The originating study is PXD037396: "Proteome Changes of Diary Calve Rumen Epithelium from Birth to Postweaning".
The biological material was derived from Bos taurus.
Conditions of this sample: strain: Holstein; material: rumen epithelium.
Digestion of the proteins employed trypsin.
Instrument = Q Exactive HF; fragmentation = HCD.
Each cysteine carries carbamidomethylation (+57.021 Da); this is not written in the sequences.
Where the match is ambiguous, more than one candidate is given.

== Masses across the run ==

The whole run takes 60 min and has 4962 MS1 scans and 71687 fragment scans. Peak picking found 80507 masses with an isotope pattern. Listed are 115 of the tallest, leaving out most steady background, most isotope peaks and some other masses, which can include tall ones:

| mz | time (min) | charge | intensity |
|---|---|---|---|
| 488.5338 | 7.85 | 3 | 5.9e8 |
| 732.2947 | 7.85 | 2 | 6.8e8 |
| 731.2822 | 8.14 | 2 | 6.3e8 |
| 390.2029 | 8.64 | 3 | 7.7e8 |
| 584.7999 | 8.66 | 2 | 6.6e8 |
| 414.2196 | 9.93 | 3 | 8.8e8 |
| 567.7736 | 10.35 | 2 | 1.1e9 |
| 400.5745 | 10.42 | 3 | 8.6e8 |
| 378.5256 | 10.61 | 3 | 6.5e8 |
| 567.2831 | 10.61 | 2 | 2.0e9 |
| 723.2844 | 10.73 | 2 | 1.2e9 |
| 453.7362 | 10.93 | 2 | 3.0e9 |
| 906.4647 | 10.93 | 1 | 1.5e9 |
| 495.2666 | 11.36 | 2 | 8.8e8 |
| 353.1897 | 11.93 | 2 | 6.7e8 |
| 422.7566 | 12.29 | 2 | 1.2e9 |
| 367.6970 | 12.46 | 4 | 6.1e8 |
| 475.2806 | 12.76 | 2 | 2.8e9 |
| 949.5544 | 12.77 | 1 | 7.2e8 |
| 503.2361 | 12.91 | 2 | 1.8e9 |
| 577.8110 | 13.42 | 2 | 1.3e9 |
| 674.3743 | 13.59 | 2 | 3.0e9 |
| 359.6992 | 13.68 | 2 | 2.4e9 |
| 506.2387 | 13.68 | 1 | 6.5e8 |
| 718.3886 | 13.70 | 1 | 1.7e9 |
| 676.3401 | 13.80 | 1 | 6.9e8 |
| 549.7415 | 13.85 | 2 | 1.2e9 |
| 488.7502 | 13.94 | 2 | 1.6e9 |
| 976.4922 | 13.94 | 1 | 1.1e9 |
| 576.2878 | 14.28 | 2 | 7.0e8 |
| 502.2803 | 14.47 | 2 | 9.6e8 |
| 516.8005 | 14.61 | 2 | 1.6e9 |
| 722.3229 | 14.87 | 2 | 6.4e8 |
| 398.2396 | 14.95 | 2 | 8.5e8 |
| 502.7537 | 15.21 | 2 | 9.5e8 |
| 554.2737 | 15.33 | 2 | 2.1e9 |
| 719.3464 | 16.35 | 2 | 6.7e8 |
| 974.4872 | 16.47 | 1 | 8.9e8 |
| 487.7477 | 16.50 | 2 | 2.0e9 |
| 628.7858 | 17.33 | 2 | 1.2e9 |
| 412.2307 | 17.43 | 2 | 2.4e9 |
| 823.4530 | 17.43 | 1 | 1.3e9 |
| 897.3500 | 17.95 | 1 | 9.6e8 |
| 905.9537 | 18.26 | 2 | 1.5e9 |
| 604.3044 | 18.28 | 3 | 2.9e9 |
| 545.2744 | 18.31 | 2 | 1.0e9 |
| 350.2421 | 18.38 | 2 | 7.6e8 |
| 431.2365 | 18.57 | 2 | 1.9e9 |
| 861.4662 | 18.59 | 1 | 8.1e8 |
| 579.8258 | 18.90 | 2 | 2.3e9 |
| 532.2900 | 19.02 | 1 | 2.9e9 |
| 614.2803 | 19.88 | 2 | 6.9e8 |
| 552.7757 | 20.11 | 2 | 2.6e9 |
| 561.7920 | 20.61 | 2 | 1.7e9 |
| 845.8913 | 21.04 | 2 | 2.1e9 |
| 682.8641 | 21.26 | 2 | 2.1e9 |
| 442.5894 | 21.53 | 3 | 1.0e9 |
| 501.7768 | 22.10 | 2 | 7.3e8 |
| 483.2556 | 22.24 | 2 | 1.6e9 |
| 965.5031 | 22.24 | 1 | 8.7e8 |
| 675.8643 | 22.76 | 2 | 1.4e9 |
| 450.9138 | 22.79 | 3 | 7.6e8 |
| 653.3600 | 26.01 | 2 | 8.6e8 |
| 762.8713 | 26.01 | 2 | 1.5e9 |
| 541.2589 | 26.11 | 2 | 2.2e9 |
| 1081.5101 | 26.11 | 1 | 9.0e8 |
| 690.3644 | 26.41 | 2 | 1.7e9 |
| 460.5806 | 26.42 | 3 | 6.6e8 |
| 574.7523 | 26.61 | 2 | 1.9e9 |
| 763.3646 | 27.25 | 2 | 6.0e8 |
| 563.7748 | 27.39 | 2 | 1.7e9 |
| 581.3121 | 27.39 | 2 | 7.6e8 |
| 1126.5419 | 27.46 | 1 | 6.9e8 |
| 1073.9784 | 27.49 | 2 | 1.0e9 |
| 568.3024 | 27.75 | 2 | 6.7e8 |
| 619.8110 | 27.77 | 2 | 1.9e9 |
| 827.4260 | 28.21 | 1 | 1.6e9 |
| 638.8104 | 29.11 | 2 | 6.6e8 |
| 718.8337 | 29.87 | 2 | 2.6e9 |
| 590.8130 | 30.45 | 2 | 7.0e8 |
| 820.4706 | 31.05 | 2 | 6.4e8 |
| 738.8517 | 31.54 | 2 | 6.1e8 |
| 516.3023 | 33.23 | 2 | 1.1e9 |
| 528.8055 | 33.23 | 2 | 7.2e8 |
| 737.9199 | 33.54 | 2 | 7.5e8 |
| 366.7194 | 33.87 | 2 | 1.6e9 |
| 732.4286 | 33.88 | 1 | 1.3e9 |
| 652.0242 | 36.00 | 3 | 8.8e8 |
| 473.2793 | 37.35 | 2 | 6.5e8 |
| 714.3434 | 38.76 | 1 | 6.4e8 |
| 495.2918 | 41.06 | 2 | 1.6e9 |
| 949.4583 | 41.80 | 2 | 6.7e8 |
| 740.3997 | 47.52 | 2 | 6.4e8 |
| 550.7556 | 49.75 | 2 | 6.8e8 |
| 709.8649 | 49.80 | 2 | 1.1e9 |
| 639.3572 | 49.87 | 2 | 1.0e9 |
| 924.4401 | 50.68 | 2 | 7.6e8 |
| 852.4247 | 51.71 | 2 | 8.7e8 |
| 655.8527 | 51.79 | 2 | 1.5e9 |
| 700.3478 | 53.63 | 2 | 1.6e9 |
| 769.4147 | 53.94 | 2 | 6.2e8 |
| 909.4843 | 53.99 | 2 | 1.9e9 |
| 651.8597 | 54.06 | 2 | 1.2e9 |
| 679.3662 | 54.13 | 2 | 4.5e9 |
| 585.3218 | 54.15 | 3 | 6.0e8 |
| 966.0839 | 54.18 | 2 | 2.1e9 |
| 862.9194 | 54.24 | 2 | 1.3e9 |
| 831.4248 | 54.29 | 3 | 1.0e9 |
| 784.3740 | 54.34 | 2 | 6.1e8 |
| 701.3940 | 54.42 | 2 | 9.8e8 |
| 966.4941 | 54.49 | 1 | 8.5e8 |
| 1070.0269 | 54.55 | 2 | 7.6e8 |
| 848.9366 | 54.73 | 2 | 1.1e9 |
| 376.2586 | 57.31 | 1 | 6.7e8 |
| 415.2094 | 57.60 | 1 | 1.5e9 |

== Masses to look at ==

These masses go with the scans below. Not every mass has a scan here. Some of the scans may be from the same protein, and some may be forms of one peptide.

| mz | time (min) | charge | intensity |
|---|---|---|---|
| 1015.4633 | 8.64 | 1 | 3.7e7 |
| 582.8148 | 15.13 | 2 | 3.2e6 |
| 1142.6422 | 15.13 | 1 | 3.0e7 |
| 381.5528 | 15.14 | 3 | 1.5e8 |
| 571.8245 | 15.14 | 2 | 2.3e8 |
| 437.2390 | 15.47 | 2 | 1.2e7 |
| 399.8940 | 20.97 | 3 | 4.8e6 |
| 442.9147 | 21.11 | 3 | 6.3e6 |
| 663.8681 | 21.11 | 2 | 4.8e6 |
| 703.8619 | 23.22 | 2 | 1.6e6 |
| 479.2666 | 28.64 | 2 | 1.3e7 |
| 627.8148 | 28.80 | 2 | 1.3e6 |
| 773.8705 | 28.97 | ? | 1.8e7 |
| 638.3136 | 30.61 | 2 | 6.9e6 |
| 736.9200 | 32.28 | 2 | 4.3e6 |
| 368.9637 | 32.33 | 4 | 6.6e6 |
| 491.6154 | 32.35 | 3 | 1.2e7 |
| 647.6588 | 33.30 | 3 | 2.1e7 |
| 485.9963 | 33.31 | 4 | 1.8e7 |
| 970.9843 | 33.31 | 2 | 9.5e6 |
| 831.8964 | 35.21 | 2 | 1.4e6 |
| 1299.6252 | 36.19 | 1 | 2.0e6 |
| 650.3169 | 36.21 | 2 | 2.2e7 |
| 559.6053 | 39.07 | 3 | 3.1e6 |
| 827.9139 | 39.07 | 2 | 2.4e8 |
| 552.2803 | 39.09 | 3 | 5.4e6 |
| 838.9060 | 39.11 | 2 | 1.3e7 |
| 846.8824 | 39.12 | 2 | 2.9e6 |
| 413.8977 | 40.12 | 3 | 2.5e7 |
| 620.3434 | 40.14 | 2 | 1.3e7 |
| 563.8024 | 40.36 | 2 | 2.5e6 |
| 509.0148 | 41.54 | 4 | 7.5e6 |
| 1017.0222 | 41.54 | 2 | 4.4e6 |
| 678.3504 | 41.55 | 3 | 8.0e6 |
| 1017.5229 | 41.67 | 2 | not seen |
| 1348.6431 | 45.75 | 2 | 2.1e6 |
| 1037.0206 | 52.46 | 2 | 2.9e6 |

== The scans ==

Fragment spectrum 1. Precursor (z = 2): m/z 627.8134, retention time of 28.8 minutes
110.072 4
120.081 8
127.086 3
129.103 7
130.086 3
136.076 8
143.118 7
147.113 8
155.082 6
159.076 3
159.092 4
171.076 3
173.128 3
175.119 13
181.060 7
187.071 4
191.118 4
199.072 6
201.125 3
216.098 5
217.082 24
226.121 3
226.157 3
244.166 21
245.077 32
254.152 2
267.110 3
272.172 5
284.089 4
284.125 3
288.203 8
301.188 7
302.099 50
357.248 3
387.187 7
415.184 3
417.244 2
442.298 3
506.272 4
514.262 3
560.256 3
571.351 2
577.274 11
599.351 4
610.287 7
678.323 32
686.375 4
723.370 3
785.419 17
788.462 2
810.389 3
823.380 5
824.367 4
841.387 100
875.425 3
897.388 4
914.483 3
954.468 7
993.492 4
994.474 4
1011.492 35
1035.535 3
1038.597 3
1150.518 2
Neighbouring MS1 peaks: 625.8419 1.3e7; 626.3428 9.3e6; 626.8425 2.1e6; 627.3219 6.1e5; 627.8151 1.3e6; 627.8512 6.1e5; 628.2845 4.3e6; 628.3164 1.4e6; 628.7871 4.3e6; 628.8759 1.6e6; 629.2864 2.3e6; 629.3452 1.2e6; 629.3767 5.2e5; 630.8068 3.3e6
Proposed sequence: GEGPEVDVN[Deamidated]LPK
Confidence: 90%
Alternative assignments: n/a
Protein: AHNAK nucleoprotein (AHNAK, A0A3Q1NE82)
Fragment ions: y1 147.113, y2 244.166, y3 357.248, y5 571.351, y6 686.375, y8 914.483, y9 2+ 506.272, b2 187.071, y1-H2O 129.103, y1-NH3 130.086, y2-H2O 226.157, a2 159.076, a3 216.098

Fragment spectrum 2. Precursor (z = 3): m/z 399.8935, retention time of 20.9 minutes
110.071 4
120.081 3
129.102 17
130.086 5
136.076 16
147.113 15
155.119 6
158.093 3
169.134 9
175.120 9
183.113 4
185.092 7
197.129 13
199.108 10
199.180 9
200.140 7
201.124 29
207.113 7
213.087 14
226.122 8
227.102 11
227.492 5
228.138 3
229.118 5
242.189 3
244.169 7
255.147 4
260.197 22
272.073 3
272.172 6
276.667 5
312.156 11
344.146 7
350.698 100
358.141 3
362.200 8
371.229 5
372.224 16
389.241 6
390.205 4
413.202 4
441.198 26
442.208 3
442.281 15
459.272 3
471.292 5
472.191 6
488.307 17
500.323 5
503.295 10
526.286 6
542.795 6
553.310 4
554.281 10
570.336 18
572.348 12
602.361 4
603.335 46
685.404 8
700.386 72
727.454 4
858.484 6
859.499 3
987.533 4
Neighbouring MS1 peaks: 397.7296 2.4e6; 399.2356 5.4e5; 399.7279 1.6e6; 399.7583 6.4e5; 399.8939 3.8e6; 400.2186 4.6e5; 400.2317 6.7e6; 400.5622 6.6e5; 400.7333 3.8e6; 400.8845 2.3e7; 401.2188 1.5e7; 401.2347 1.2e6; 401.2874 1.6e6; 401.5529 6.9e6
Proposed sequence: LPEMNIKPQK
Confidence: 90%
Alternative assignments: n/a
Protein: AHNAK nucleoprotein (AHNAK, A0A3Q1NE82)
Fragment ions: y1 147.113, y3 372.224, y4 500.323, y6 727.454, y7 858.484, y8 987.533, y9 2+ 542.795, y9 3+ 362.200, b9 2+ 526.286, y1-H2O 129.102, y1-NH3 130.086
Probably co-isolated: VPDVELK (2+, m/z 400.23): b2 197.129, y2 260.197, b3 312.156, y3 389.241, y4 488.307, y5 603.335, y6 700.386

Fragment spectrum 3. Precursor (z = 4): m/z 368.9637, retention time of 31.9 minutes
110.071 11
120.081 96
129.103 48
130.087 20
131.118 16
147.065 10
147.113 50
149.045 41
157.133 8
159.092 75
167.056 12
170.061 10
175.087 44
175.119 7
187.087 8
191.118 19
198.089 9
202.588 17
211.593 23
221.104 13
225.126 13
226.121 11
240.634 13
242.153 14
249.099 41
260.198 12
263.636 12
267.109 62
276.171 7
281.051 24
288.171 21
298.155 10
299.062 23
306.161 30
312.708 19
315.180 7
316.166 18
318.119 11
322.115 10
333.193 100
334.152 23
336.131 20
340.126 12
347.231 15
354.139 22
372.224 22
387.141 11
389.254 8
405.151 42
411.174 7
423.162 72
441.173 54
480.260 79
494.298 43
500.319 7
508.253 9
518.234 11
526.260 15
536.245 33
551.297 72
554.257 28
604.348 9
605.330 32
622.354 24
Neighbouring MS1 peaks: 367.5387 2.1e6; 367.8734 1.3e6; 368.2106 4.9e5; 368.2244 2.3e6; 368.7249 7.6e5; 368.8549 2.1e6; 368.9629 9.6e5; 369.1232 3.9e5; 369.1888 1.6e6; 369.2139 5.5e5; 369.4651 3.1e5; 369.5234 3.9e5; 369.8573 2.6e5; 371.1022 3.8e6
Compared with scan 2, the neutral mass is about 275.17 Da heavier. The peaks in common include that scan's y1, y3 and y4.
Proposed sequence: FKLPEMNIKPQK
Confidence: 90%
Alternative assignments: n/a
Protein: AHNAK nucleoprotein (AHNAK, A0A3Q1NE82)
Fragment ions: y1 147.113, y3 372.224, y4 500.319, b2 276.171, b3 389.254, y1-H2O 129.103, y1-NH3 130.087, y4-NH3 2+ 242.153, immonium F 120.081
Probably co-isolated: EHSSLAFWK (3+, m/z 368.85): b2 267.109, y2 333.193, b3 354.139, b4 441.173, y3 480.260, y4 551.297, b5 554.257

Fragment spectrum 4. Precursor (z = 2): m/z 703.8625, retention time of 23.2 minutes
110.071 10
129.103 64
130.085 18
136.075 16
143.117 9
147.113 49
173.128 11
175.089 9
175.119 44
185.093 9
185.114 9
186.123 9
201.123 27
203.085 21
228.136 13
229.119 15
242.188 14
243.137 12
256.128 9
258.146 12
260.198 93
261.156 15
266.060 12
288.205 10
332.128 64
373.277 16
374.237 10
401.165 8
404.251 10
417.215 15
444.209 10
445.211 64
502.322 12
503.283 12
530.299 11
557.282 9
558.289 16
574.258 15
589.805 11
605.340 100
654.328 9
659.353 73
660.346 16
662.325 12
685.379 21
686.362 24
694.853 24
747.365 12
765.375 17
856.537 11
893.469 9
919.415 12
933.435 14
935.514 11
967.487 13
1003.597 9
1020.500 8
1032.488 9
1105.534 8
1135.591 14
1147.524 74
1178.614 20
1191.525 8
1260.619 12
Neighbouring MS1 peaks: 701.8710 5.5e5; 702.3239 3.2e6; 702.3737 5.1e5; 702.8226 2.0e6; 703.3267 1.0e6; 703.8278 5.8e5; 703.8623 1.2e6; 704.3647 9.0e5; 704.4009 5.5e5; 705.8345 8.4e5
Proposed sequence: VEGDLKGPDVDIK, carrying a sodium ion in place of a proton (+21.982 Da) at an undetermined site
Confidence: 90%
Alternative assignments: n/a
Protein: AHNAK nucleoprotein (AHNAK, A0A3Q1NE82)
Fragment ions: y1 147.113, y2 260.198, y7 765.375, y8 893.469, y11 1178.614, y11 2+ 589.805, y12 2+ 654.328, b2 229.119, b4 401.165, b9 933.435, b10 1032.488, b11 1147.524, b11 2+ 574.258, b12 1260.619, y1-H2O 129.103, y1-NH3 130.085, y2-H2O 242.188, y7-H2O 747.365, a2 201.123, a3 258.146, p-H2O 2+ 694.853

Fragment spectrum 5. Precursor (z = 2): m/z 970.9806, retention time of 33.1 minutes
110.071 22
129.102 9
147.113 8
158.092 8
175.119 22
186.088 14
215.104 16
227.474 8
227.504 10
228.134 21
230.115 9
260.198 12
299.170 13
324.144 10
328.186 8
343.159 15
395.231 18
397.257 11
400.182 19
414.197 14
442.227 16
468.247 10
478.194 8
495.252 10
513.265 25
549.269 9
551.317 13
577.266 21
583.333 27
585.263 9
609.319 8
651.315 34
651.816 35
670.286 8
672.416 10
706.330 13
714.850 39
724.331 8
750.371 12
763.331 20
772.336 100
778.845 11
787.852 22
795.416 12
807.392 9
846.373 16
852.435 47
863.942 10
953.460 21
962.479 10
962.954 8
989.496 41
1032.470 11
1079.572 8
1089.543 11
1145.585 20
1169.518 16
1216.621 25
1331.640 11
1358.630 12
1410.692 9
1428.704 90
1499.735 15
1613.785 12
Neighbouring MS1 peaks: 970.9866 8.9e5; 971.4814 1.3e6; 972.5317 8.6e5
Proposed sequence: VDINAPDAGVHGPDWHLK
Confidence: 99%
Alternative assignments: n/a
Protein: AHNAK nucleoprotein (AHNAK, A0A3Q1NE82)
Fragment ions: y1 147.113, y2 260.198, y3 397.257, y4 583.333, y6 795.416, y7 852.435, y8 989.496, y10 1145.585, y11 1216.621, y12 1331.640, y13 1428.704, y13 2+ 714.850, y14 1499.735, y14 2+ 750.371, y15 1613.785, y15 2+ 807.392, y16 2+ 863.942, b2 215.104, b3 328.186, b4 442.227, b5 513.265, b11 1089.543, b14 1358.630, y1-H2O 129.102, y13-H2O 1410.692, y13-NH3 2+ 706.330, b5-H2O 495.252, p-NH3 2+ 962.479, int. NA-CO 158.092, int. NA 186.088, int. IN 228.134, int. INA 299.170, int. WH 324.144, int. DIN 343.159, int. DINA 414.197, immonium H 110.071

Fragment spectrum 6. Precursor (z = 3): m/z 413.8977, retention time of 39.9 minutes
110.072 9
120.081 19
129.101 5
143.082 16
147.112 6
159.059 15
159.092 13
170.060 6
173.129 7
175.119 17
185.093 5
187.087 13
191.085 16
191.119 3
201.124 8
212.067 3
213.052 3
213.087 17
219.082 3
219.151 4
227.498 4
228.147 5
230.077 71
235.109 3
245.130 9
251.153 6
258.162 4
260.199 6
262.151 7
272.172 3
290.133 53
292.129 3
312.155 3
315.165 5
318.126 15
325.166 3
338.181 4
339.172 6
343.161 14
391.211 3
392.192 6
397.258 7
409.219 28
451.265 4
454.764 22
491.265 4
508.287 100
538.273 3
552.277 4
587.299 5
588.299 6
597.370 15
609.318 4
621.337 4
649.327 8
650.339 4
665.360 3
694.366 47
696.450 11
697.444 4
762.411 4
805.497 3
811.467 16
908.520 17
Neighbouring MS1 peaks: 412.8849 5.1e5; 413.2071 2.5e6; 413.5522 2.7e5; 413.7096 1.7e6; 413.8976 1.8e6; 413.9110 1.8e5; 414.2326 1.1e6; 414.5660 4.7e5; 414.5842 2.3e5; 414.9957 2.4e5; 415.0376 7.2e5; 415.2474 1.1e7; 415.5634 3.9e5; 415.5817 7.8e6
Proposed sequence: ISMPDVSLHLK
Confidence: 99%
Alternative assignments: n/a
Protein: AHNAK nucleoprotein (AHNAK, A0A3Q1NE82)
Fragment ions: y1 147.112, y2 260.199, y3 397.258, y5 597.370, y6 696.450, y7 811.467, y8 908.520, y8 2+ 454.764, b2 201.124, y1-H2O 129.101, a2 173.129, immonium H 110.072

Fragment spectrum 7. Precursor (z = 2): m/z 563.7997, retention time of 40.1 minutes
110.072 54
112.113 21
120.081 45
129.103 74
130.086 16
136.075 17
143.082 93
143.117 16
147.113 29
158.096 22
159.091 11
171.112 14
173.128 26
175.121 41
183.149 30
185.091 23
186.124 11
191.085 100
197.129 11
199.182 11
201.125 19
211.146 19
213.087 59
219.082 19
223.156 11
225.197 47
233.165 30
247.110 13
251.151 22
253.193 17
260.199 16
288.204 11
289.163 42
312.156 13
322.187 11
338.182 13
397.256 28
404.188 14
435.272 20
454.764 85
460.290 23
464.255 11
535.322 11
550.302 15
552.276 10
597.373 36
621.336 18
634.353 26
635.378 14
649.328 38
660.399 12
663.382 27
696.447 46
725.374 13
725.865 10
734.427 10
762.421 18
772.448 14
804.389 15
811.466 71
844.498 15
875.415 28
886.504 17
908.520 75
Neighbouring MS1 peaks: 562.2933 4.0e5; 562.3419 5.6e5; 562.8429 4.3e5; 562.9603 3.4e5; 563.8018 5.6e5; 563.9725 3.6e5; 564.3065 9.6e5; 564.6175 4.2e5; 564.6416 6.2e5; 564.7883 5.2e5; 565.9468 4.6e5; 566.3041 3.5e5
Compared with scan 6, this peptide measures about 113.09 Da lighter. Shared peaks include scan 6's y1, y2, y3, y5, y6, y7, y8 and y8 2+.
Proposed sequence: SMPDVSLHLK
Confidence: 99%
Alternative assignments: n/a
Protein: AHNAK nucleoprotein (AHNAK, A0A3Q1NE82)
Fragment ions: y1 147.113, y2 260.199, y3 397.256, y5 597.373, y6 696.447, y7 811.466, y8 908.520, y8 2+ 454.764, b2 219.082, y1-H2O 129.103, y1-NH3 130.086, a2 191.085, int. PDV 312.156, int. SLH 338.182, int. PDVSLH 649.328, immonium H 110.072

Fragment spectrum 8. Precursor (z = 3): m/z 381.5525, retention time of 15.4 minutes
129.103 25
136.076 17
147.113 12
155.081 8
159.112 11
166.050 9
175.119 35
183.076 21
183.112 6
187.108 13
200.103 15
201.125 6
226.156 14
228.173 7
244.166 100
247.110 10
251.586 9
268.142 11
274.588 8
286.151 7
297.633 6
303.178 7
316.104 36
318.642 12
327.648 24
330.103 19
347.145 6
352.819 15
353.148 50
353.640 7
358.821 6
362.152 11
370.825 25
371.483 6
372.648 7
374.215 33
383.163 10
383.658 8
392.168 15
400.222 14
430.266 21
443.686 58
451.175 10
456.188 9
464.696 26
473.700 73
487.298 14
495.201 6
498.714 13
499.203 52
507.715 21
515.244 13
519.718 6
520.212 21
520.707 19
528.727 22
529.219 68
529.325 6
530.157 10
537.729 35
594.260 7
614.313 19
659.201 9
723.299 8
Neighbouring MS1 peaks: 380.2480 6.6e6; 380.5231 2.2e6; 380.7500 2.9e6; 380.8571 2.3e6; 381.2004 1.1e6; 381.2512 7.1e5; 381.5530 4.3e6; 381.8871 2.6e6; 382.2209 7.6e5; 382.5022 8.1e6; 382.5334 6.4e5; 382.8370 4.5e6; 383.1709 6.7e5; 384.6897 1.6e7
Proposed sequence: VKGDVDVSVPK
Confidence: 90%
Alternative assignments: n/a
Protein: AHNAK nucleoprotein (AHNAK, A0A3Q1NE82)
Fragment ions: y1 147.113, y2 244.166, y4 430.266, y5 529.325, b2 228.173, b4 400.222, b6 614.313, y1-H2O 129.103, y2-H2O 226.156

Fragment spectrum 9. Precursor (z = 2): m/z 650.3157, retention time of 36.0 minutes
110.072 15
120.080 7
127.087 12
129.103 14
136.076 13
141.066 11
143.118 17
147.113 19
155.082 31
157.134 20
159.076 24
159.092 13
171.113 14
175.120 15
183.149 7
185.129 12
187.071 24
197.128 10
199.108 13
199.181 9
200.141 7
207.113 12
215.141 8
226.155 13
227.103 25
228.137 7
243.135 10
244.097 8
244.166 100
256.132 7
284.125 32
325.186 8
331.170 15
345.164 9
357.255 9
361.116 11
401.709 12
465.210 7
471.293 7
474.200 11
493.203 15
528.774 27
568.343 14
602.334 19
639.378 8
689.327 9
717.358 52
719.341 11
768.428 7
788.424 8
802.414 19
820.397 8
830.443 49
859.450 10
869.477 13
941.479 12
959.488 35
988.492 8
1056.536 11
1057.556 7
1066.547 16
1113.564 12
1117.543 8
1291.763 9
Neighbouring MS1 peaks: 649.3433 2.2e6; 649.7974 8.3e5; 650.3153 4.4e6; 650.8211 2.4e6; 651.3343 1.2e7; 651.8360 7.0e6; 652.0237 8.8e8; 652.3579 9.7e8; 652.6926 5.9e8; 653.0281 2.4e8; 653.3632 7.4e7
Proposed sequence: GEGPELDMNLPK
Confidence: 99%
Alternative assignments: n/a
Protein: AHNAK nucleoprotein (AHNAK, A0A3Q1NE82)
Fragment ions: y1 147.113, y2 244.166, y4 471.293, y5 602.334, y6 717.358, y7 830.443, y8 959.488, y9 1056.536, y9 2+ 528.774, y10 1113.564, b2 187.071, y1-H2O 129.103, y2-H2O 226.155, y8-H2O 941.479, a2 159.076, int. GP-CO 127.087, int. GP 155.082, int. PE-CO 199.108, int. EL-CO 215.141, int. PE 227.103, int. EL 243.135, int. EGP 284.125, int. NLP 325.186, int. DMN 361.116, int. LDMN 474.200

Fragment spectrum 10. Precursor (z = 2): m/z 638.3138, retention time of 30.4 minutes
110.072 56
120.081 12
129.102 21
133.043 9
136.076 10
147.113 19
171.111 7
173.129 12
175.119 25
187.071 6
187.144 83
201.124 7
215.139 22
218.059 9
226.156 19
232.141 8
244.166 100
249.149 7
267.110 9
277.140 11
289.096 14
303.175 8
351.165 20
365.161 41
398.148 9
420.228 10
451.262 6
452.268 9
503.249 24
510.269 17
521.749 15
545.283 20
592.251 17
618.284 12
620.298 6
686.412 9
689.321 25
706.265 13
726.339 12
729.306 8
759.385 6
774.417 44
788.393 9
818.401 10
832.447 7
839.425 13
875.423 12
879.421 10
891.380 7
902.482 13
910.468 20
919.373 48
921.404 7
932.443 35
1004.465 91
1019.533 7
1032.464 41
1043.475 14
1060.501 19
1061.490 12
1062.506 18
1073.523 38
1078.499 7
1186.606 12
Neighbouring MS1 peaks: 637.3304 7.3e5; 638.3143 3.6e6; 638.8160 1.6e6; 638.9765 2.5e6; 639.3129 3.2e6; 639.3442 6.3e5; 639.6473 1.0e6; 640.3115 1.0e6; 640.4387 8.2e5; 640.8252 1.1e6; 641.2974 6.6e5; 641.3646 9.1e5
Proposed sequence: GEGPEVDVNLPK, carrying a sodium ion in place of a proton (+21.982 Da) at an undetermined site
Confidence: 40%
Alternative assignments: n/a
Protein: AHNAK nucleoprotein (AHNAK, A0A3Q1NE82), if the peptide is right
Fragment ions: y1 147.113, y2 244.166, y10 2+ 545.283, b2 187.071, b7 706.265, b9 919.373, b10 1032.464, y1-H2O 129.102, y2-H2O 226.156, a9 891.380, a10 1004.465

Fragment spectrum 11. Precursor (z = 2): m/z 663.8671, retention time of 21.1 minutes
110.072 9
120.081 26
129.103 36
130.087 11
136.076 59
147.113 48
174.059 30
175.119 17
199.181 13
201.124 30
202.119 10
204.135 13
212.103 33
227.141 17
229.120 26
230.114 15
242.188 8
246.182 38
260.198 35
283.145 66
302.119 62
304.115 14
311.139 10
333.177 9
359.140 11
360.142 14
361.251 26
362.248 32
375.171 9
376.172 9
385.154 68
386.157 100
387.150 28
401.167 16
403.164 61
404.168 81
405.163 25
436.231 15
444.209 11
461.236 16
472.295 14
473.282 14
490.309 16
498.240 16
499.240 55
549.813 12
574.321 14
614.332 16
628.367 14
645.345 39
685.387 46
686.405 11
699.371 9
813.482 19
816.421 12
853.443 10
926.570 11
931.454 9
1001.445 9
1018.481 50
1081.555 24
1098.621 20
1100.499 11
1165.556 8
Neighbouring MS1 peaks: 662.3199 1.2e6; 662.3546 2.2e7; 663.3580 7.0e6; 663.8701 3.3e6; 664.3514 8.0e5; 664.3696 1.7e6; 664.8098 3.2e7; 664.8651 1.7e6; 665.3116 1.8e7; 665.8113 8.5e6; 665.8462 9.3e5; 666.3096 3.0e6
Proposed sequence: VEGDLKGPGIDVK
Confidence: 99%
Alternative assignments: n/a
Protein: AHNAK nucleoprotein (AHNAK, A0A3Q1NE82)
Fragment ions: y1 147.113, y2 246.182, y6 628.367, y7 685.387, y8 813.482, y9 926.570, y11 1098.621, y11 2+ 549.813, y12 2+ 614.332, b2 229.120, b4 401.167, b7 699.371, b9 853.443, b11 1081.555, y1-H2O 129.103, y1-NH3 130.087, a2 201.124, int. GPG 212.103
Probably co-isolated: YFSDNQLQEGK (2+, m/z 664.81): y2 204.135, b2 311.139, y3 333.177, y4 461.236, y5 574.321, y7 816.421, y8 931.454, y9 1018.481, y10 1165.556

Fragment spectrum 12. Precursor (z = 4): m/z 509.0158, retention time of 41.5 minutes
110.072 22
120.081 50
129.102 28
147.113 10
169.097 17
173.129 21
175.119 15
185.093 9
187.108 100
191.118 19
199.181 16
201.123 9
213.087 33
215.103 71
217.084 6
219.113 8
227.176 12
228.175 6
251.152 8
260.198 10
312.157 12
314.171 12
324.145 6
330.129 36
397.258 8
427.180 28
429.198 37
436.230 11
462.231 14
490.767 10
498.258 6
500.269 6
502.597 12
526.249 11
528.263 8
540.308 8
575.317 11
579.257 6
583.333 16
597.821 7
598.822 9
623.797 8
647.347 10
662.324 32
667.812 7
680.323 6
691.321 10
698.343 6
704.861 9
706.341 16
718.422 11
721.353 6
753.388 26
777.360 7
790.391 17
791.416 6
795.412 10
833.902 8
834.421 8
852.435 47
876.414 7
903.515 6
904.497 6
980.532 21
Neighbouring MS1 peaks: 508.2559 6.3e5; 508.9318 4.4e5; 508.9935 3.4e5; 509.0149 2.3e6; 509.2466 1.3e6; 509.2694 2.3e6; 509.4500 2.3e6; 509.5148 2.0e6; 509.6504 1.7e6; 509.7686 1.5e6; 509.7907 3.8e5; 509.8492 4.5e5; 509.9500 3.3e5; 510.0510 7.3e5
Proposed sequence: VDVDVPDVDVKGPDWHLK
Confidence: 99%
Alternative assignments: n/a
Protein: AHNAK nucleoprotein (AHNAK, A0A3Q1NE82)
Fragment ions: y1 147.113, y2 260.198, y3 397.258, y4 583.333, y6 795.412, y7 852.435, y8 980.532, y8 2+ 490.767, y9 2+ 540.308, y10 2+ 597.821, y11 2+ 647.347, y12 2+ 704.861, y13 2+ 753.388, y13 3+ 502.597, b2 215.103, b3 314.171, b4 429.198, b5 528.263, y1-H2O 129.102, y7-H2O 834.421, a2 187.108, a5 500.269, int. PD-CO 185.093, int. PD 213.087, int. HL 251.152, int. DVP 312.157, int. WH 324.145, int. DVD 330.129, int. DVPD 427.180, int. PDVDV 526.249, immonium H 110.072

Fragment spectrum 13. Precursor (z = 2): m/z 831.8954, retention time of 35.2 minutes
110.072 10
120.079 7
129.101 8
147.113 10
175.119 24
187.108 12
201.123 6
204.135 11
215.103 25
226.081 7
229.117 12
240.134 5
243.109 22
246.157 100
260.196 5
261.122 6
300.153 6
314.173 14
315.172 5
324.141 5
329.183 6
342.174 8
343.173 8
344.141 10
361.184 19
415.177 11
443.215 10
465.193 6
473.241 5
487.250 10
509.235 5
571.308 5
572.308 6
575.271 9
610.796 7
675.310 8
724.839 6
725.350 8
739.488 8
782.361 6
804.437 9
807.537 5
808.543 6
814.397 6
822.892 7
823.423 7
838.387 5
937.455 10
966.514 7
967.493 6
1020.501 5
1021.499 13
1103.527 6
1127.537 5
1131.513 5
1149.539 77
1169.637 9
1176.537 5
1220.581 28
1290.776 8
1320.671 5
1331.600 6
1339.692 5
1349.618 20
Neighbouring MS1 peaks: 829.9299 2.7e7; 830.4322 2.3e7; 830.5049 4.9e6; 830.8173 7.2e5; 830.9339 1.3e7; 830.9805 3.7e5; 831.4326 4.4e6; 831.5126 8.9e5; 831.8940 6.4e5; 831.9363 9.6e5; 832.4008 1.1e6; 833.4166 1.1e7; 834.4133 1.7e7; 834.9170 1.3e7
Proposed sequence: VDVEAPDVSLEGPEGK and a sodium ion in place of a proton (+21.982 Da), position not fixed by the fragments
Confidence: 90%
Alternative assignments: n/a
Protein: AHNAK nucleoprotein (AHNAK, A0A3Q1NE82)
Fragment ions: y1 147.113, y2 204.135, y5 487.250, y8 838.387, y9 937.455, y11 1149.539, y11 2+ 575.271, y12 1220.581, y12 2+ 610.796, y13 1349.618, y13 2+ 675.310, y14 2+ 724.839, y15 2+ 782.361, b2 215.103, b3 314.173, b4 443.215, b11 1176.537, y1-H2O 129.101, y3-H2O 315.172, y11-H2O 1131.513, y13-H2O 1331.600, a2 187.108, p-H2O 2+ 822.892, int. SL 201.123, int. VE 229.117, int. VEA 300.153

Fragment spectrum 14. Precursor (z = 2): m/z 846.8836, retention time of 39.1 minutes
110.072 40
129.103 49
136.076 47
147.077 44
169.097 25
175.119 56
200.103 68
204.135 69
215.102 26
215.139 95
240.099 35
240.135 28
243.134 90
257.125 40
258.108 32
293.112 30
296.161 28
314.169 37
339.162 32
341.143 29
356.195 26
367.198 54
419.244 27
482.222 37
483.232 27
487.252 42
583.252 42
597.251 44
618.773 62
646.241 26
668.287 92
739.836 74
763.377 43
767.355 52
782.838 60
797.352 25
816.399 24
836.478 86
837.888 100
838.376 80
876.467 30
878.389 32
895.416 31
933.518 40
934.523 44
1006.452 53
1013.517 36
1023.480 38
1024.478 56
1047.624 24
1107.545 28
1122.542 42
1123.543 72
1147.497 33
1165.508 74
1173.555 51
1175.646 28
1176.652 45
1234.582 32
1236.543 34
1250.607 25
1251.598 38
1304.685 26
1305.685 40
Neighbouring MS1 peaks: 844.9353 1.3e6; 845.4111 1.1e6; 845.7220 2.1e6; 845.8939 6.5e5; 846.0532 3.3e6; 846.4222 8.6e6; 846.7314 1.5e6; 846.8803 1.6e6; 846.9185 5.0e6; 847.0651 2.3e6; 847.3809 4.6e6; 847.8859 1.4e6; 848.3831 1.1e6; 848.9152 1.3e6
Proposed sequence: VDIEAPDVSLEGPEGK plus a calcium ion in place of two protons (+37.947 Da), site not determined
Confidence: 40%
Alternative assignments: n/a
Protein: AHNAK nucleoprotein (AHNAK, A0A3Q1NE82), if the peptide is right
Fragment ions: y2 204.135, y5 487.252, y8 816.399, y11 1165.508, y11 2+ 583.252, y12 1236.543, y12 2+ 618.773, y14 2+ 739.836, y15 2+ 797.352, b2 215.102, y1-H2O 129.103, y11-H2O 1147.497, p-H2O 2+ 837.888, p-NH3 2+ 838.376, int. IEA-H2O 296.161, int. IEA 314.169, int. GPEG 341.143

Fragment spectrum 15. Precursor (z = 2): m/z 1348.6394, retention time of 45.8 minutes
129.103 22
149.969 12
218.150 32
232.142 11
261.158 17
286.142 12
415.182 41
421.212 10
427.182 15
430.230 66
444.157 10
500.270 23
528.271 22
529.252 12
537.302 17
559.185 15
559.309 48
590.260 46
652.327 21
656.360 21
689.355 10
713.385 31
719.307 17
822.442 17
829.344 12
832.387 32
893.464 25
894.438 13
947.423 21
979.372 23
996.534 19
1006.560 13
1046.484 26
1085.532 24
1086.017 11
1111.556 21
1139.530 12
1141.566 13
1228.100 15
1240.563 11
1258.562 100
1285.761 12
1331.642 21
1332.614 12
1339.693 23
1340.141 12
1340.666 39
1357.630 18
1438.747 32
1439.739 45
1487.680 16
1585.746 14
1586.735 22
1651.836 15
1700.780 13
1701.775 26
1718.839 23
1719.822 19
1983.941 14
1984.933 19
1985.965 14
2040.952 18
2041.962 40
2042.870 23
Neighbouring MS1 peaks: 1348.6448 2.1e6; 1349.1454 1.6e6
Proposed sequence: LEGDLKGPSVDVEVPDVDLECPDAK
Confidence: 90%
Alternative assignments: n/a
Protein: AHNAK nucleoprotein (AHNAK, A0A3Q1NE82)
Fragment ions: y2 218.150, y4 430.230, y5 590.260, y6 719.307, y7 832.387, y8 947.423, y9 1046.484, y11 1258.562, y12 1357.630, y14 1585.746, y15 1700.780, y18 1983.941, y19 2040.952, y21 2+ 1141.566, b4 415.182, b5 528.271, b6 656.360, b7 713.385, b10 996.534, b11 1111.556, b13 1339.693, b14 1438.747, y1-H2O 129.103, y11-H2O 1240.563, a5 500.270, p-NH3 2+ 1340.141, int. GDL 286.142, int. PDVD 427.182, int. CPDA 444.157, b14 13C 1439.739, y15 13C 1701.775, y18 13C 1984.933, y19 13C 2041.962

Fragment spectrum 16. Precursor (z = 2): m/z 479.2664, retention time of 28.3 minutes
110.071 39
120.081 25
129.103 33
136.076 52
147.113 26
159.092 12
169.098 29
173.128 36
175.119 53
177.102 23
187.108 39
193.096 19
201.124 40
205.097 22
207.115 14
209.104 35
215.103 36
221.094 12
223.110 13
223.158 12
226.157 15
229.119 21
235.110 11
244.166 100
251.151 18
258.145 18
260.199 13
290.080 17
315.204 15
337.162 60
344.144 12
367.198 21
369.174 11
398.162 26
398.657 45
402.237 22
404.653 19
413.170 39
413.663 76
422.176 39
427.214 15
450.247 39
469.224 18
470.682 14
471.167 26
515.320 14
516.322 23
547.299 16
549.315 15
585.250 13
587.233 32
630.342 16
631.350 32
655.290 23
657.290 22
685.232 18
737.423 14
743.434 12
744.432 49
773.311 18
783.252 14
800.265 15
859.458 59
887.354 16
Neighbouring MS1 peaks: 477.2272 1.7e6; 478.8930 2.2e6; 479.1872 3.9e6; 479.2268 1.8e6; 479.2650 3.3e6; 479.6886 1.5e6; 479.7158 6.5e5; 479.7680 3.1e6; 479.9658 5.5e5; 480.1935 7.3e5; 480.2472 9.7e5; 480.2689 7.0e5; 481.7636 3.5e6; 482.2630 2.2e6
Proposed sequence: VDLDISAPK
Confidence: 99%
Alternative assignments: n/a
Protein: AHNAK nucleoprotein (AHNAK, A0A3Q1NE82)
Fragment ions: y1 147.113, y2 244.166, y3 315.204, y4 402.237, y5 515.320, y6 630.342, y7 743.434, b2 215.103, y1-H2O 129.103, y2-H2O 226.157, a2 187.108

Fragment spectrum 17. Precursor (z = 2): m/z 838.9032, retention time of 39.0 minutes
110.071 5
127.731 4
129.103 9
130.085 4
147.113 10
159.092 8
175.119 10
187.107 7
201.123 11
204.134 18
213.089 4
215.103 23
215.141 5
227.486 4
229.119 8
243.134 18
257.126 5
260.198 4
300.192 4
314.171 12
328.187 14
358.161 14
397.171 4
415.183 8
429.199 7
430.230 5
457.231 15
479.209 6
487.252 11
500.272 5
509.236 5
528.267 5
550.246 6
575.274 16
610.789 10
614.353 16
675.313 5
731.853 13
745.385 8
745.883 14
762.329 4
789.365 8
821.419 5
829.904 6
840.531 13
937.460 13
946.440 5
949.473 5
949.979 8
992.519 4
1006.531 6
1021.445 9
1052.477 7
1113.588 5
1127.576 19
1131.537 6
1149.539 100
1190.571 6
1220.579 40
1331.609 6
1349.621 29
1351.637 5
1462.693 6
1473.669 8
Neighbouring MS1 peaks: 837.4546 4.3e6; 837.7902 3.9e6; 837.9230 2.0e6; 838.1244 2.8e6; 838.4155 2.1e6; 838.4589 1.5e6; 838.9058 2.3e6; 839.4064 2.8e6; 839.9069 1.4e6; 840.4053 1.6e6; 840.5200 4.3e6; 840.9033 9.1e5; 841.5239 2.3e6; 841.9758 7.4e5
Proposed sequence: VDIEAPDVSLEGPEGK with a sodium ion in place of a proton (+21.982 Da); the site is not settled
Confidence: 90%
Alternative assignments: n/a
Protein: AHNAK nucleoprotein (AHNAK, A0A3Q1NE82)
Fragment ions: y1 147.113, y2 204.134, y4 430.230, y5 487.252, y10 1052.477, y11 1149.539, y11 2+ 575.274, y12 1220.579, y12 2+ 610.789, y13 1349.621, y13 2+ 675.313, y14 1462.693, y14 2+ 731.853, y15 2+ 789.365, b2 215.103, b3 328.187, b4 457.231, b5 528.267, b7 762.329, b14 1473.669, y1-H2O 129.103, y1-NH3 130.085, y11-H2O 1131.537, y13-H2O 1331.609, a2 187.107, a3 300.192, a5 500.272, p-H2O 2+ 829.904, int. SL 201.123, int. IE-CO 215.141, int. DI 229.119, int. IE 243.134, int. IEA 314.171, int. DIE 358.161, int. DIEA 429.199

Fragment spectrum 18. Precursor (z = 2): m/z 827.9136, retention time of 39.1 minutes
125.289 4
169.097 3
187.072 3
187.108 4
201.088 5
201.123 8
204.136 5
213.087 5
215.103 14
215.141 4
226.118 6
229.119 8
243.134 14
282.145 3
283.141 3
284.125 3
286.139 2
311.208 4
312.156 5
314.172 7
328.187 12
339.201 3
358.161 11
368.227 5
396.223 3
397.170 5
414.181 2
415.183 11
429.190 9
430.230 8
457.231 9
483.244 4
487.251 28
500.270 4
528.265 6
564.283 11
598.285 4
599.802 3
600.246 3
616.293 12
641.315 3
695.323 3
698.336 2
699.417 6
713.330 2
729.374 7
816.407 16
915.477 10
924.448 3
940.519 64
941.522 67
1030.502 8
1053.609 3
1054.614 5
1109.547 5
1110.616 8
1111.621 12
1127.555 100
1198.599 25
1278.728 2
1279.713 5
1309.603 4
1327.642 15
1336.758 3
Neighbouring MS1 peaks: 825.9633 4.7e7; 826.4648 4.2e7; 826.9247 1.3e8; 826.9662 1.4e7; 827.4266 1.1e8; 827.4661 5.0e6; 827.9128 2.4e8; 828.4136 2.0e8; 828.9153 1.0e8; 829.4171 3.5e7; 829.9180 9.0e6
Against scan 17, this peptide measures about 21.98 Da lighter. Recurring here: that scan's b2, b3, b4, b5, y2, y4 and y5. Shifted by that mass, divided by the ion's charge: scan 17's y10 to 1030.502, y11 to 1127.555, y11 2+ to 564.283, y12 to 1198.599, y12 2+ to 599.802.
Proposed sequence: VDIEAPDVSLEGPEGK
Confidence: 99%
Alternative assignments: n/a
Protein: AHNAK nucleoprotein (AHNAK, A0A3Q1NE82)
Fragment ions: y2 204.136, y4 430.230, y5 487.251, y6 616.293, y7 729.374, y8 816.407, y9 915.477, y10 1030.502, y11 1127.555, y11 2+ 564.283, y12 1198.599, y12 2+ 599.802, y13 1327.642, b2 215.103, b3 328.187, b4 457.231, b5 528.265, y6-H2O 598.285, y11-H2O 1109.547, a2 187.108, a5 500.270, int. AP 169.097, int. EG 187.072, int. EA 201.088, int. SL 201.123, int. PD 213.087, int. IE-CO 215.141, int. DI 229.119, int. IE 243.134, int. APD 284.125, int. PDV 312.156, int. IEA 314.172, int. DIE 358.161, int. PDVSLE 641.315

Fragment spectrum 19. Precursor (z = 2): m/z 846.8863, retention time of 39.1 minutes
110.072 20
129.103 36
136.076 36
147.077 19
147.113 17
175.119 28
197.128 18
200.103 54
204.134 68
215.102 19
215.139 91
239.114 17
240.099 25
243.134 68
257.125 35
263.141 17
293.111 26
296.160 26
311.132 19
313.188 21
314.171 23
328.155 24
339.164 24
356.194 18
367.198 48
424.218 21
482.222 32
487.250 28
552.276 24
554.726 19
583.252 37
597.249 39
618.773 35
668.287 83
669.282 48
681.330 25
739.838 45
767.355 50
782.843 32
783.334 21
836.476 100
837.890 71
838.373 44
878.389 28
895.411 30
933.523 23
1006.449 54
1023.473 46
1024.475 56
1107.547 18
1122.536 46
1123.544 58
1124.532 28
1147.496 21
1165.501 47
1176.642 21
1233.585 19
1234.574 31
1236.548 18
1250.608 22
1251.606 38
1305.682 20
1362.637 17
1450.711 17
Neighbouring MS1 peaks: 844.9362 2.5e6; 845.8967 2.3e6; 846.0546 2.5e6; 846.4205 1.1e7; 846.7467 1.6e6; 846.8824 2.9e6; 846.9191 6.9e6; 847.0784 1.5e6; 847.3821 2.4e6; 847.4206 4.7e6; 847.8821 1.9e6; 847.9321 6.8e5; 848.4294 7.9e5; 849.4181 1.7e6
Proposed sequence: VDIEAPDVSLEGPEGK with a calcium ion in place of two protons (+37.947 Da); the site is not settled
Confidence: 40%
Alternative assignments: n/a
Protein: AHNAK nucleoprotein (AHNAK, A0A3Q1NE82), if the peptide is right
Fragment ions: y1 147.113, y2 204.134, y5 487.250, y11 1165.501, y11 2+ 583.252, y12 1236.548, y12 2+ 618.773, y14 2+ 739.838, b2 215.102, y1-H2O 129.103, y11-H2O 1147.496, p-NH3 2+ 838.373, int. IEA-H2O 296.160, int. IEA 314.171

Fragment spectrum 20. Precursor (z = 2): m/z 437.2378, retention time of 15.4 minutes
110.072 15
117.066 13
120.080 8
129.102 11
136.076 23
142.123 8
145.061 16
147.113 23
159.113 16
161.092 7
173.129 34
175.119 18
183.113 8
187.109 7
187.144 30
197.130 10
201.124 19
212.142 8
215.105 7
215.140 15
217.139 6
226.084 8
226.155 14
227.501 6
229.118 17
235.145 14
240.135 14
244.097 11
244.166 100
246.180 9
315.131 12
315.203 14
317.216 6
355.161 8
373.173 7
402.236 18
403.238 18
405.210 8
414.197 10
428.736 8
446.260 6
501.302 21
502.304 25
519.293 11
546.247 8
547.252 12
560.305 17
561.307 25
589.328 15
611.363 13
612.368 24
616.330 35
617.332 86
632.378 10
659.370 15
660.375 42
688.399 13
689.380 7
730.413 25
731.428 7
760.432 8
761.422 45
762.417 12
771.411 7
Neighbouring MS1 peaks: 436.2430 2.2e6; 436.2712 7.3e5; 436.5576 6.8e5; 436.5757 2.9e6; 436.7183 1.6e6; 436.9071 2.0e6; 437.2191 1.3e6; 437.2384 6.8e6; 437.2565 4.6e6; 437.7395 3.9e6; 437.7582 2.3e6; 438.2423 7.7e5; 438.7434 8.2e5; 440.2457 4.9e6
Proposed sequence: GSLDVSAPK
Confidence: 99%
Alternative assignments: n/a
Protein: AHNAK nucleoprotein (AHNAK, A0A3Q1NE82)
Fragment ions: y1 147.113, y2 244.166, y3 315.203, y4 402.236, y5 501.302, y6 616.330, b2 145.061, b4 373.173, y1-H2O 129.102, y2-H2O 226.155, b3-H2O 240.135, b4-H2O 355.161, a2 117.066

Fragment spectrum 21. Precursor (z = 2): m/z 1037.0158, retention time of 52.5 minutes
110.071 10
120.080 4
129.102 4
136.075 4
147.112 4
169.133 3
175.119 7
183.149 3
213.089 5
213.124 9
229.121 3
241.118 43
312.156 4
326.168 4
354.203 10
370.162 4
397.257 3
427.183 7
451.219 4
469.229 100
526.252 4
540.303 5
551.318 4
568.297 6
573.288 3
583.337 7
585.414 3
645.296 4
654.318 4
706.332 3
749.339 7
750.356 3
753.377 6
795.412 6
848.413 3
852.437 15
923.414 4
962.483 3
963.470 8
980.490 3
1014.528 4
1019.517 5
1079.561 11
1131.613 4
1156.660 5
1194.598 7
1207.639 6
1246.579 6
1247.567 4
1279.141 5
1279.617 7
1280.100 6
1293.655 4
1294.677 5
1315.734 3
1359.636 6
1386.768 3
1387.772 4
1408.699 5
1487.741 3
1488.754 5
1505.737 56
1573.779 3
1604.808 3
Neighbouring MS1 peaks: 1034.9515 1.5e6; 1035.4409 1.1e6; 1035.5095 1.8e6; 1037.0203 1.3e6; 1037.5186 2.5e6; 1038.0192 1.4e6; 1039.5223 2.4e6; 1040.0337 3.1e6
Proposed sequence: [Delta:H(2)C(2)]-VDIDVPDVDVQGPDWHLK
Confidence: 85%
Alternative assignments: n/a
Protein: AHNAK nucleoprotein (AHNAK, A0A3Q1NE82)
Fragment ions: y1 147.112, y3 397.257, y4 583.337, y6 795.412, y7 852.437, y8 980.490, y9 1079.561, y10 1194.598, y11 1293.655, y12 1408.699, y13 1505.737, y13 2+ 753.377, y14 1604.808, b2 241.118, b3 354.203, b4 469.229, b5 568.297, y1-H2O 129.102, y8-H2O 962.483, y8-NH3 963.470, y13-H2O 1487.741, b4-H2O 451.219, a2 213.124, a5 540.303, int. PD 213.089, int. DI 229.121, int. DVP 312.156, int. DVPD 427.183, int. PDVDV 526.252, immonium H 110.071, y13-H2O 13C 1488.754

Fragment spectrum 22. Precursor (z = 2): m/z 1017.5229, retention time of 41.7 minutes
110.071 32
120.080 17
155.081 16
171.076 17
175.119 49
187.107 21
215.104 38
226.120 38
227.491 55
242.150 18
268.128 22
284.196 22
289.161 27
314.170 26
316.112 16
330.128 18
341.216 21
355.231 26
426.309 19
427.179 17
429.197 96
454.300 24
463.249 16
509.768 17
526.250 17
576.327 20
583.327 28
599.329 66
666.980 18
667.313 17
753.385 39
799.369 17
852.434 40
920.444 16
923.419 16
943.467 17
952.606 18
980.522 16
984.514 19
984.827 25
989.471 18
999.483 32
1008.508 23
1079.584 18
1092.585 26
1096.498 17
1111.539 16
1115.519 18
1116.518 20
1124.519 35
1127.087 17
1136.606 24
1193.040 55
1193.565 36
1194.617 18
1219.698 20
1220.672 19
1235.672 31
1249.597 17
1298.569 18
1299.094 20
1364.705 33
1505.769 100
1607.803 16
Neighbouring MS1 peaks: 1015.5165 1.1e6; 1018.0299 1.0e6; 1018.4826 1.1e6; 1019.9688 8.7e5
Proposed sequence: VDVDVPDVDVKGPDWHLK as its M+1 isotope
Confidence: 99%
Alternative assignments: n/a
Protein: AHNAK nucleoprotein (AHNAK, A0A3Q1NE82)
Fragment ions: y4 583.327, y7 852.434, y8 980.522, y9 1079.584, y10 1194.617, y13 1505.769, y13 2+ 753.385, b2 215.104, b3 314.170, b4 429.197, a2 187.107, p-NH3 2+ 1008.508, int. DVD 330.128, int. DVPD 427.179, int. PDVDV 526.250, immonium H 110.071

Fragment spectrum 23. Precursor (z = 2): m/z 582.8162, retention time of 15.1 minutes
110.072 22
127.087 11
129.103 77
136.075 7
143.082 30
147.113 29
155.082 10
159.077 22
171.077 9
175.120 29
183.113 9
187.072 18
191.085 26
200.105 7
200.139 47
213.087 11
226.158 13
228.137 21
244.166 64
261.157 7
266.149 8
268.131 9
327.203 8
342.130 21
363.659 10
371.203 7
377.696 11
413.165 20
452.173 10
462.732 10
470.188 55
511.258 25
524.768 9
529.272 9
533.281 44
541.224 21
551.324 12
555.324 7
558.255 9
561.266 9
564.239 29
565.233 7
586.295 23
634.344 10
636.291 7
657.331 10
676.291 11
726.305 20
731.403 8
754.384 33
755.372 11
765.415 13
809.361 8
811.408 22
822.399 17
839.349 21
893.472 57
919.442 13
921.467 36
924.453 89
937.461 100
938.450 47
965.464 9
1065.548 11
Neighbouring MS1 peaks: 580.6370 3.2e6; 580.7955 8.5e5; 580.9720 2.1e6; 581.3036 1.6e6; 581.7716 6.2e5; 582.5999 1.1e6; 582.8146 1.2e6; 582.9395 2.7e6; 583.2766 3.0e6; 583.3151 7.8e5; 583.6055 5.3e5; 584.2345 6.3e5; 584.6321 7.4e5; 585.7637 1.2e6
Against scan 8, this peptide measures about 21.98 Da heavier. Shared peaks include scan 8's y1 and y2. Shifted by that mass: that scan's b6 to 636.291.
Proposed sequence: VKGDVDVSVPK + a sodium ion in place of a proton (+21.982 Da) (site open)
Confidence: 90%
Alternative assignments: n/a
Protein: AHNAK nucleoprotein (AHNAK, A0A3Q1NE82)
Fragment ions: y1 147.113, y2 244.166, y7 765.415, y9 937.461, y10 1065.548, y10 2+ 533.281, b6 636.291, b8 822.399, b9 921.467, y1-H2O 129.103, y2-H2O 226.158, y9-H2O 919.442, y10-NH3 2+ 524.768, a9 893.472

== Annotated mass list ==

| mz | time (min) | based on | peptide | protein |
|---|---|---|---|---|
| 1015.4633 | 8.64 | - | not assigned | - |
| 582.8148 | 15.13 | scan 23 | VKGDVDVSVPK with a sodium ion in place of a proton (+21.982 Da) (unlocalised) | AHNAK |
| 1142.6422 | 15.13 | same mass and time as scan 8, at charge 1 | VKGDVDVSVPK | AHNAK |
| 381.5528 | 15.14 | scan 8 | VKGDVDVSVPK | AHNAK |
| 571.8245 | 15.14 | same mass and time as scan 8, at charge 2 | VKGDVDVSVPK | AHNAK |
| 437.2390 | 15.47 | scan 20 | GSLDVSAPK | AHNAK |
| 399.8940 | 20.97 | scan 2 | LPEMNIKPQK | AHNAK |
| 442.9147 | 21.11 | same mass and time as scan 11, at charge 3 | VEGDLKGPGIDVK | AHNAK |
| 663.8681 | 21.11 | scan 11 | VEGDLKGPGIDVK | AHNAK |
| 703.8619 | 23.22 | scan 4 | VEGDLKGPDVDIK plus a sodium ion in place of a proton (+21.982 Da), site not determined | AHNAK |
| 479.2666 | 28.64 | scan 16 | VDLDISAPK | AHNAK |
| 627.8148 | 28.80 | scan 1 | GEGPEVDVN[Deamidated]LPK | AHNAK |
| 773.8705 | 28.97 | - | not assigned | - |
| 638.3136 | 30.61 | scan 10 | GEGPEVDVNLPK with a sodium ion in place of a proton (+21.982 Da) (unlocalised) (only a guess) | AHNAK, if the peptide is right |
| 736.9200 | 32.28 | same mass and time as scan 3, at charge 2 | FKLPEMNIKPQK | AHNAK |
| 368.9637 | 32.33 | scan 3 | FKLPEMNIKPQK | AHNAK |
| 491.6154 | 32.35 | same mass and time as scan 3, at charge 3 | FKLPEMNIKPQK | AHNAK |
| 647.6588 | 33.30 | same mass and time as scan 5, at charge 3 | VDINAPDAGVHGPDWHLK | AHNAK |
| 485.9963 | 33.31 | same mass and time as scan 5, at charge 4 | VDINAPDAGVHGPDWHLK | AHNAK |
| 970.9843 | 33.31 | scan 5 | VDINAPDAGVHGPDWHLK | AHNAK |
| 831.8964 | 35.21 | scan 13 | VDVEAPDVSLEGPEGK, carrying a sodium ion in place of a proton (+21.982 Da) at an undetermined site | AHNAK |
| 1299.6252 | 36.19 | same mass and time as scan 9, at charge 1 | GEGPELDMNLPK | AHNAK |
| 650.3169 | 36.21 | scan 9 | GEGPELDMNLPK | AHNAK |
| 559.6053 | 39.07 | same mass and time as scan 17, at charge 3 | VDIEAPDVSLEGPEGK and a sodium ion in place of a proton (+21.982 Da), position not fixed by the fragments | AHNAK |
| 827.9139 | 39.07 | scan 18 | VDIEAPDVSLEGPEGK | AHNAK |
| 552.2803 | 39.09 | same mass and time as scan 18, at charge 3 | VDIEAPDVSLEGPEGK | AHNAK |
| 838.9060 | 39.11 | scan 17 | VDIEAPDVSLEGPEGK plus a sodium ion in place of a proton (+21.982 Da), site not determined | AHNAK |
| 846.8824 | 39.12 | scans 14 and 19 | VDIEAPDVSLEGPEGK and a calcium ion in place of two protons (+37.947 Da), position not fixed by the fragments (only a guess) | AHNAK, if the peptide is right |
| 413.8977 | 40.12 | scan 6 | ISMPDVSLHLK | AHNAK |
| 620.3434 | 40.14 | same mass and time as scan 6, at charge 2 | ISMPDVSLHLK | AHNAK |
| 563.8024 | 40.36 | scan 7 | SMPDVSLHLK | AHNAK |
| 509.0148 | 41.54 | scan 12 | VDVDVPDVDVKGPDWHLK | AHNAK |
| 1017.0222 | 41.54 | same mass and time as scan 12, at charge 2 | VDVDVPDVDVKGPDWHLK | AHNAK |
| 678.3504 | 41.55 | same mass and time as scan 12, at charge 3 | VDVDVPDVDVKGPDWHLK | AHNAK |
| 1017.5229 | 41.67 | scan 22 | VDVDVPDVDVKGPDWHLK as its M+1 isotope | AHNAK |
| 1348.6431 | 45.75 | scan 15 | LEGDLKGPSVDVEVPDVDLECPDAK | AHNAK |
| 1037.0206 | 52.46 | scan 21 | [Delta:H(2)C(2)]-VDIDVPDVDVQGPDWHLK | AHNAK |

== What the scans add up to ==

- Scans 1, 2, 3, 4, 5, 6, 7, 8, 9, 11, 12, 13, 15, 16, 17, 18, 20, 21, 22 and 23: 17 peptides of AHNAK nucleoprotein (AHNAK, A0A3Q1NE82). These scans cover residues 894-905, 1015-1035, 1085-1093, 1164-1179, 1211-1221, 1238-1255, 1494-1511, 1606-1618, 1697-1719, 1750-1767, 1862-1874, 2006-2021 and 2138-2162 of its 5640 residues. Scans 10, 14 and 19 may belong here too.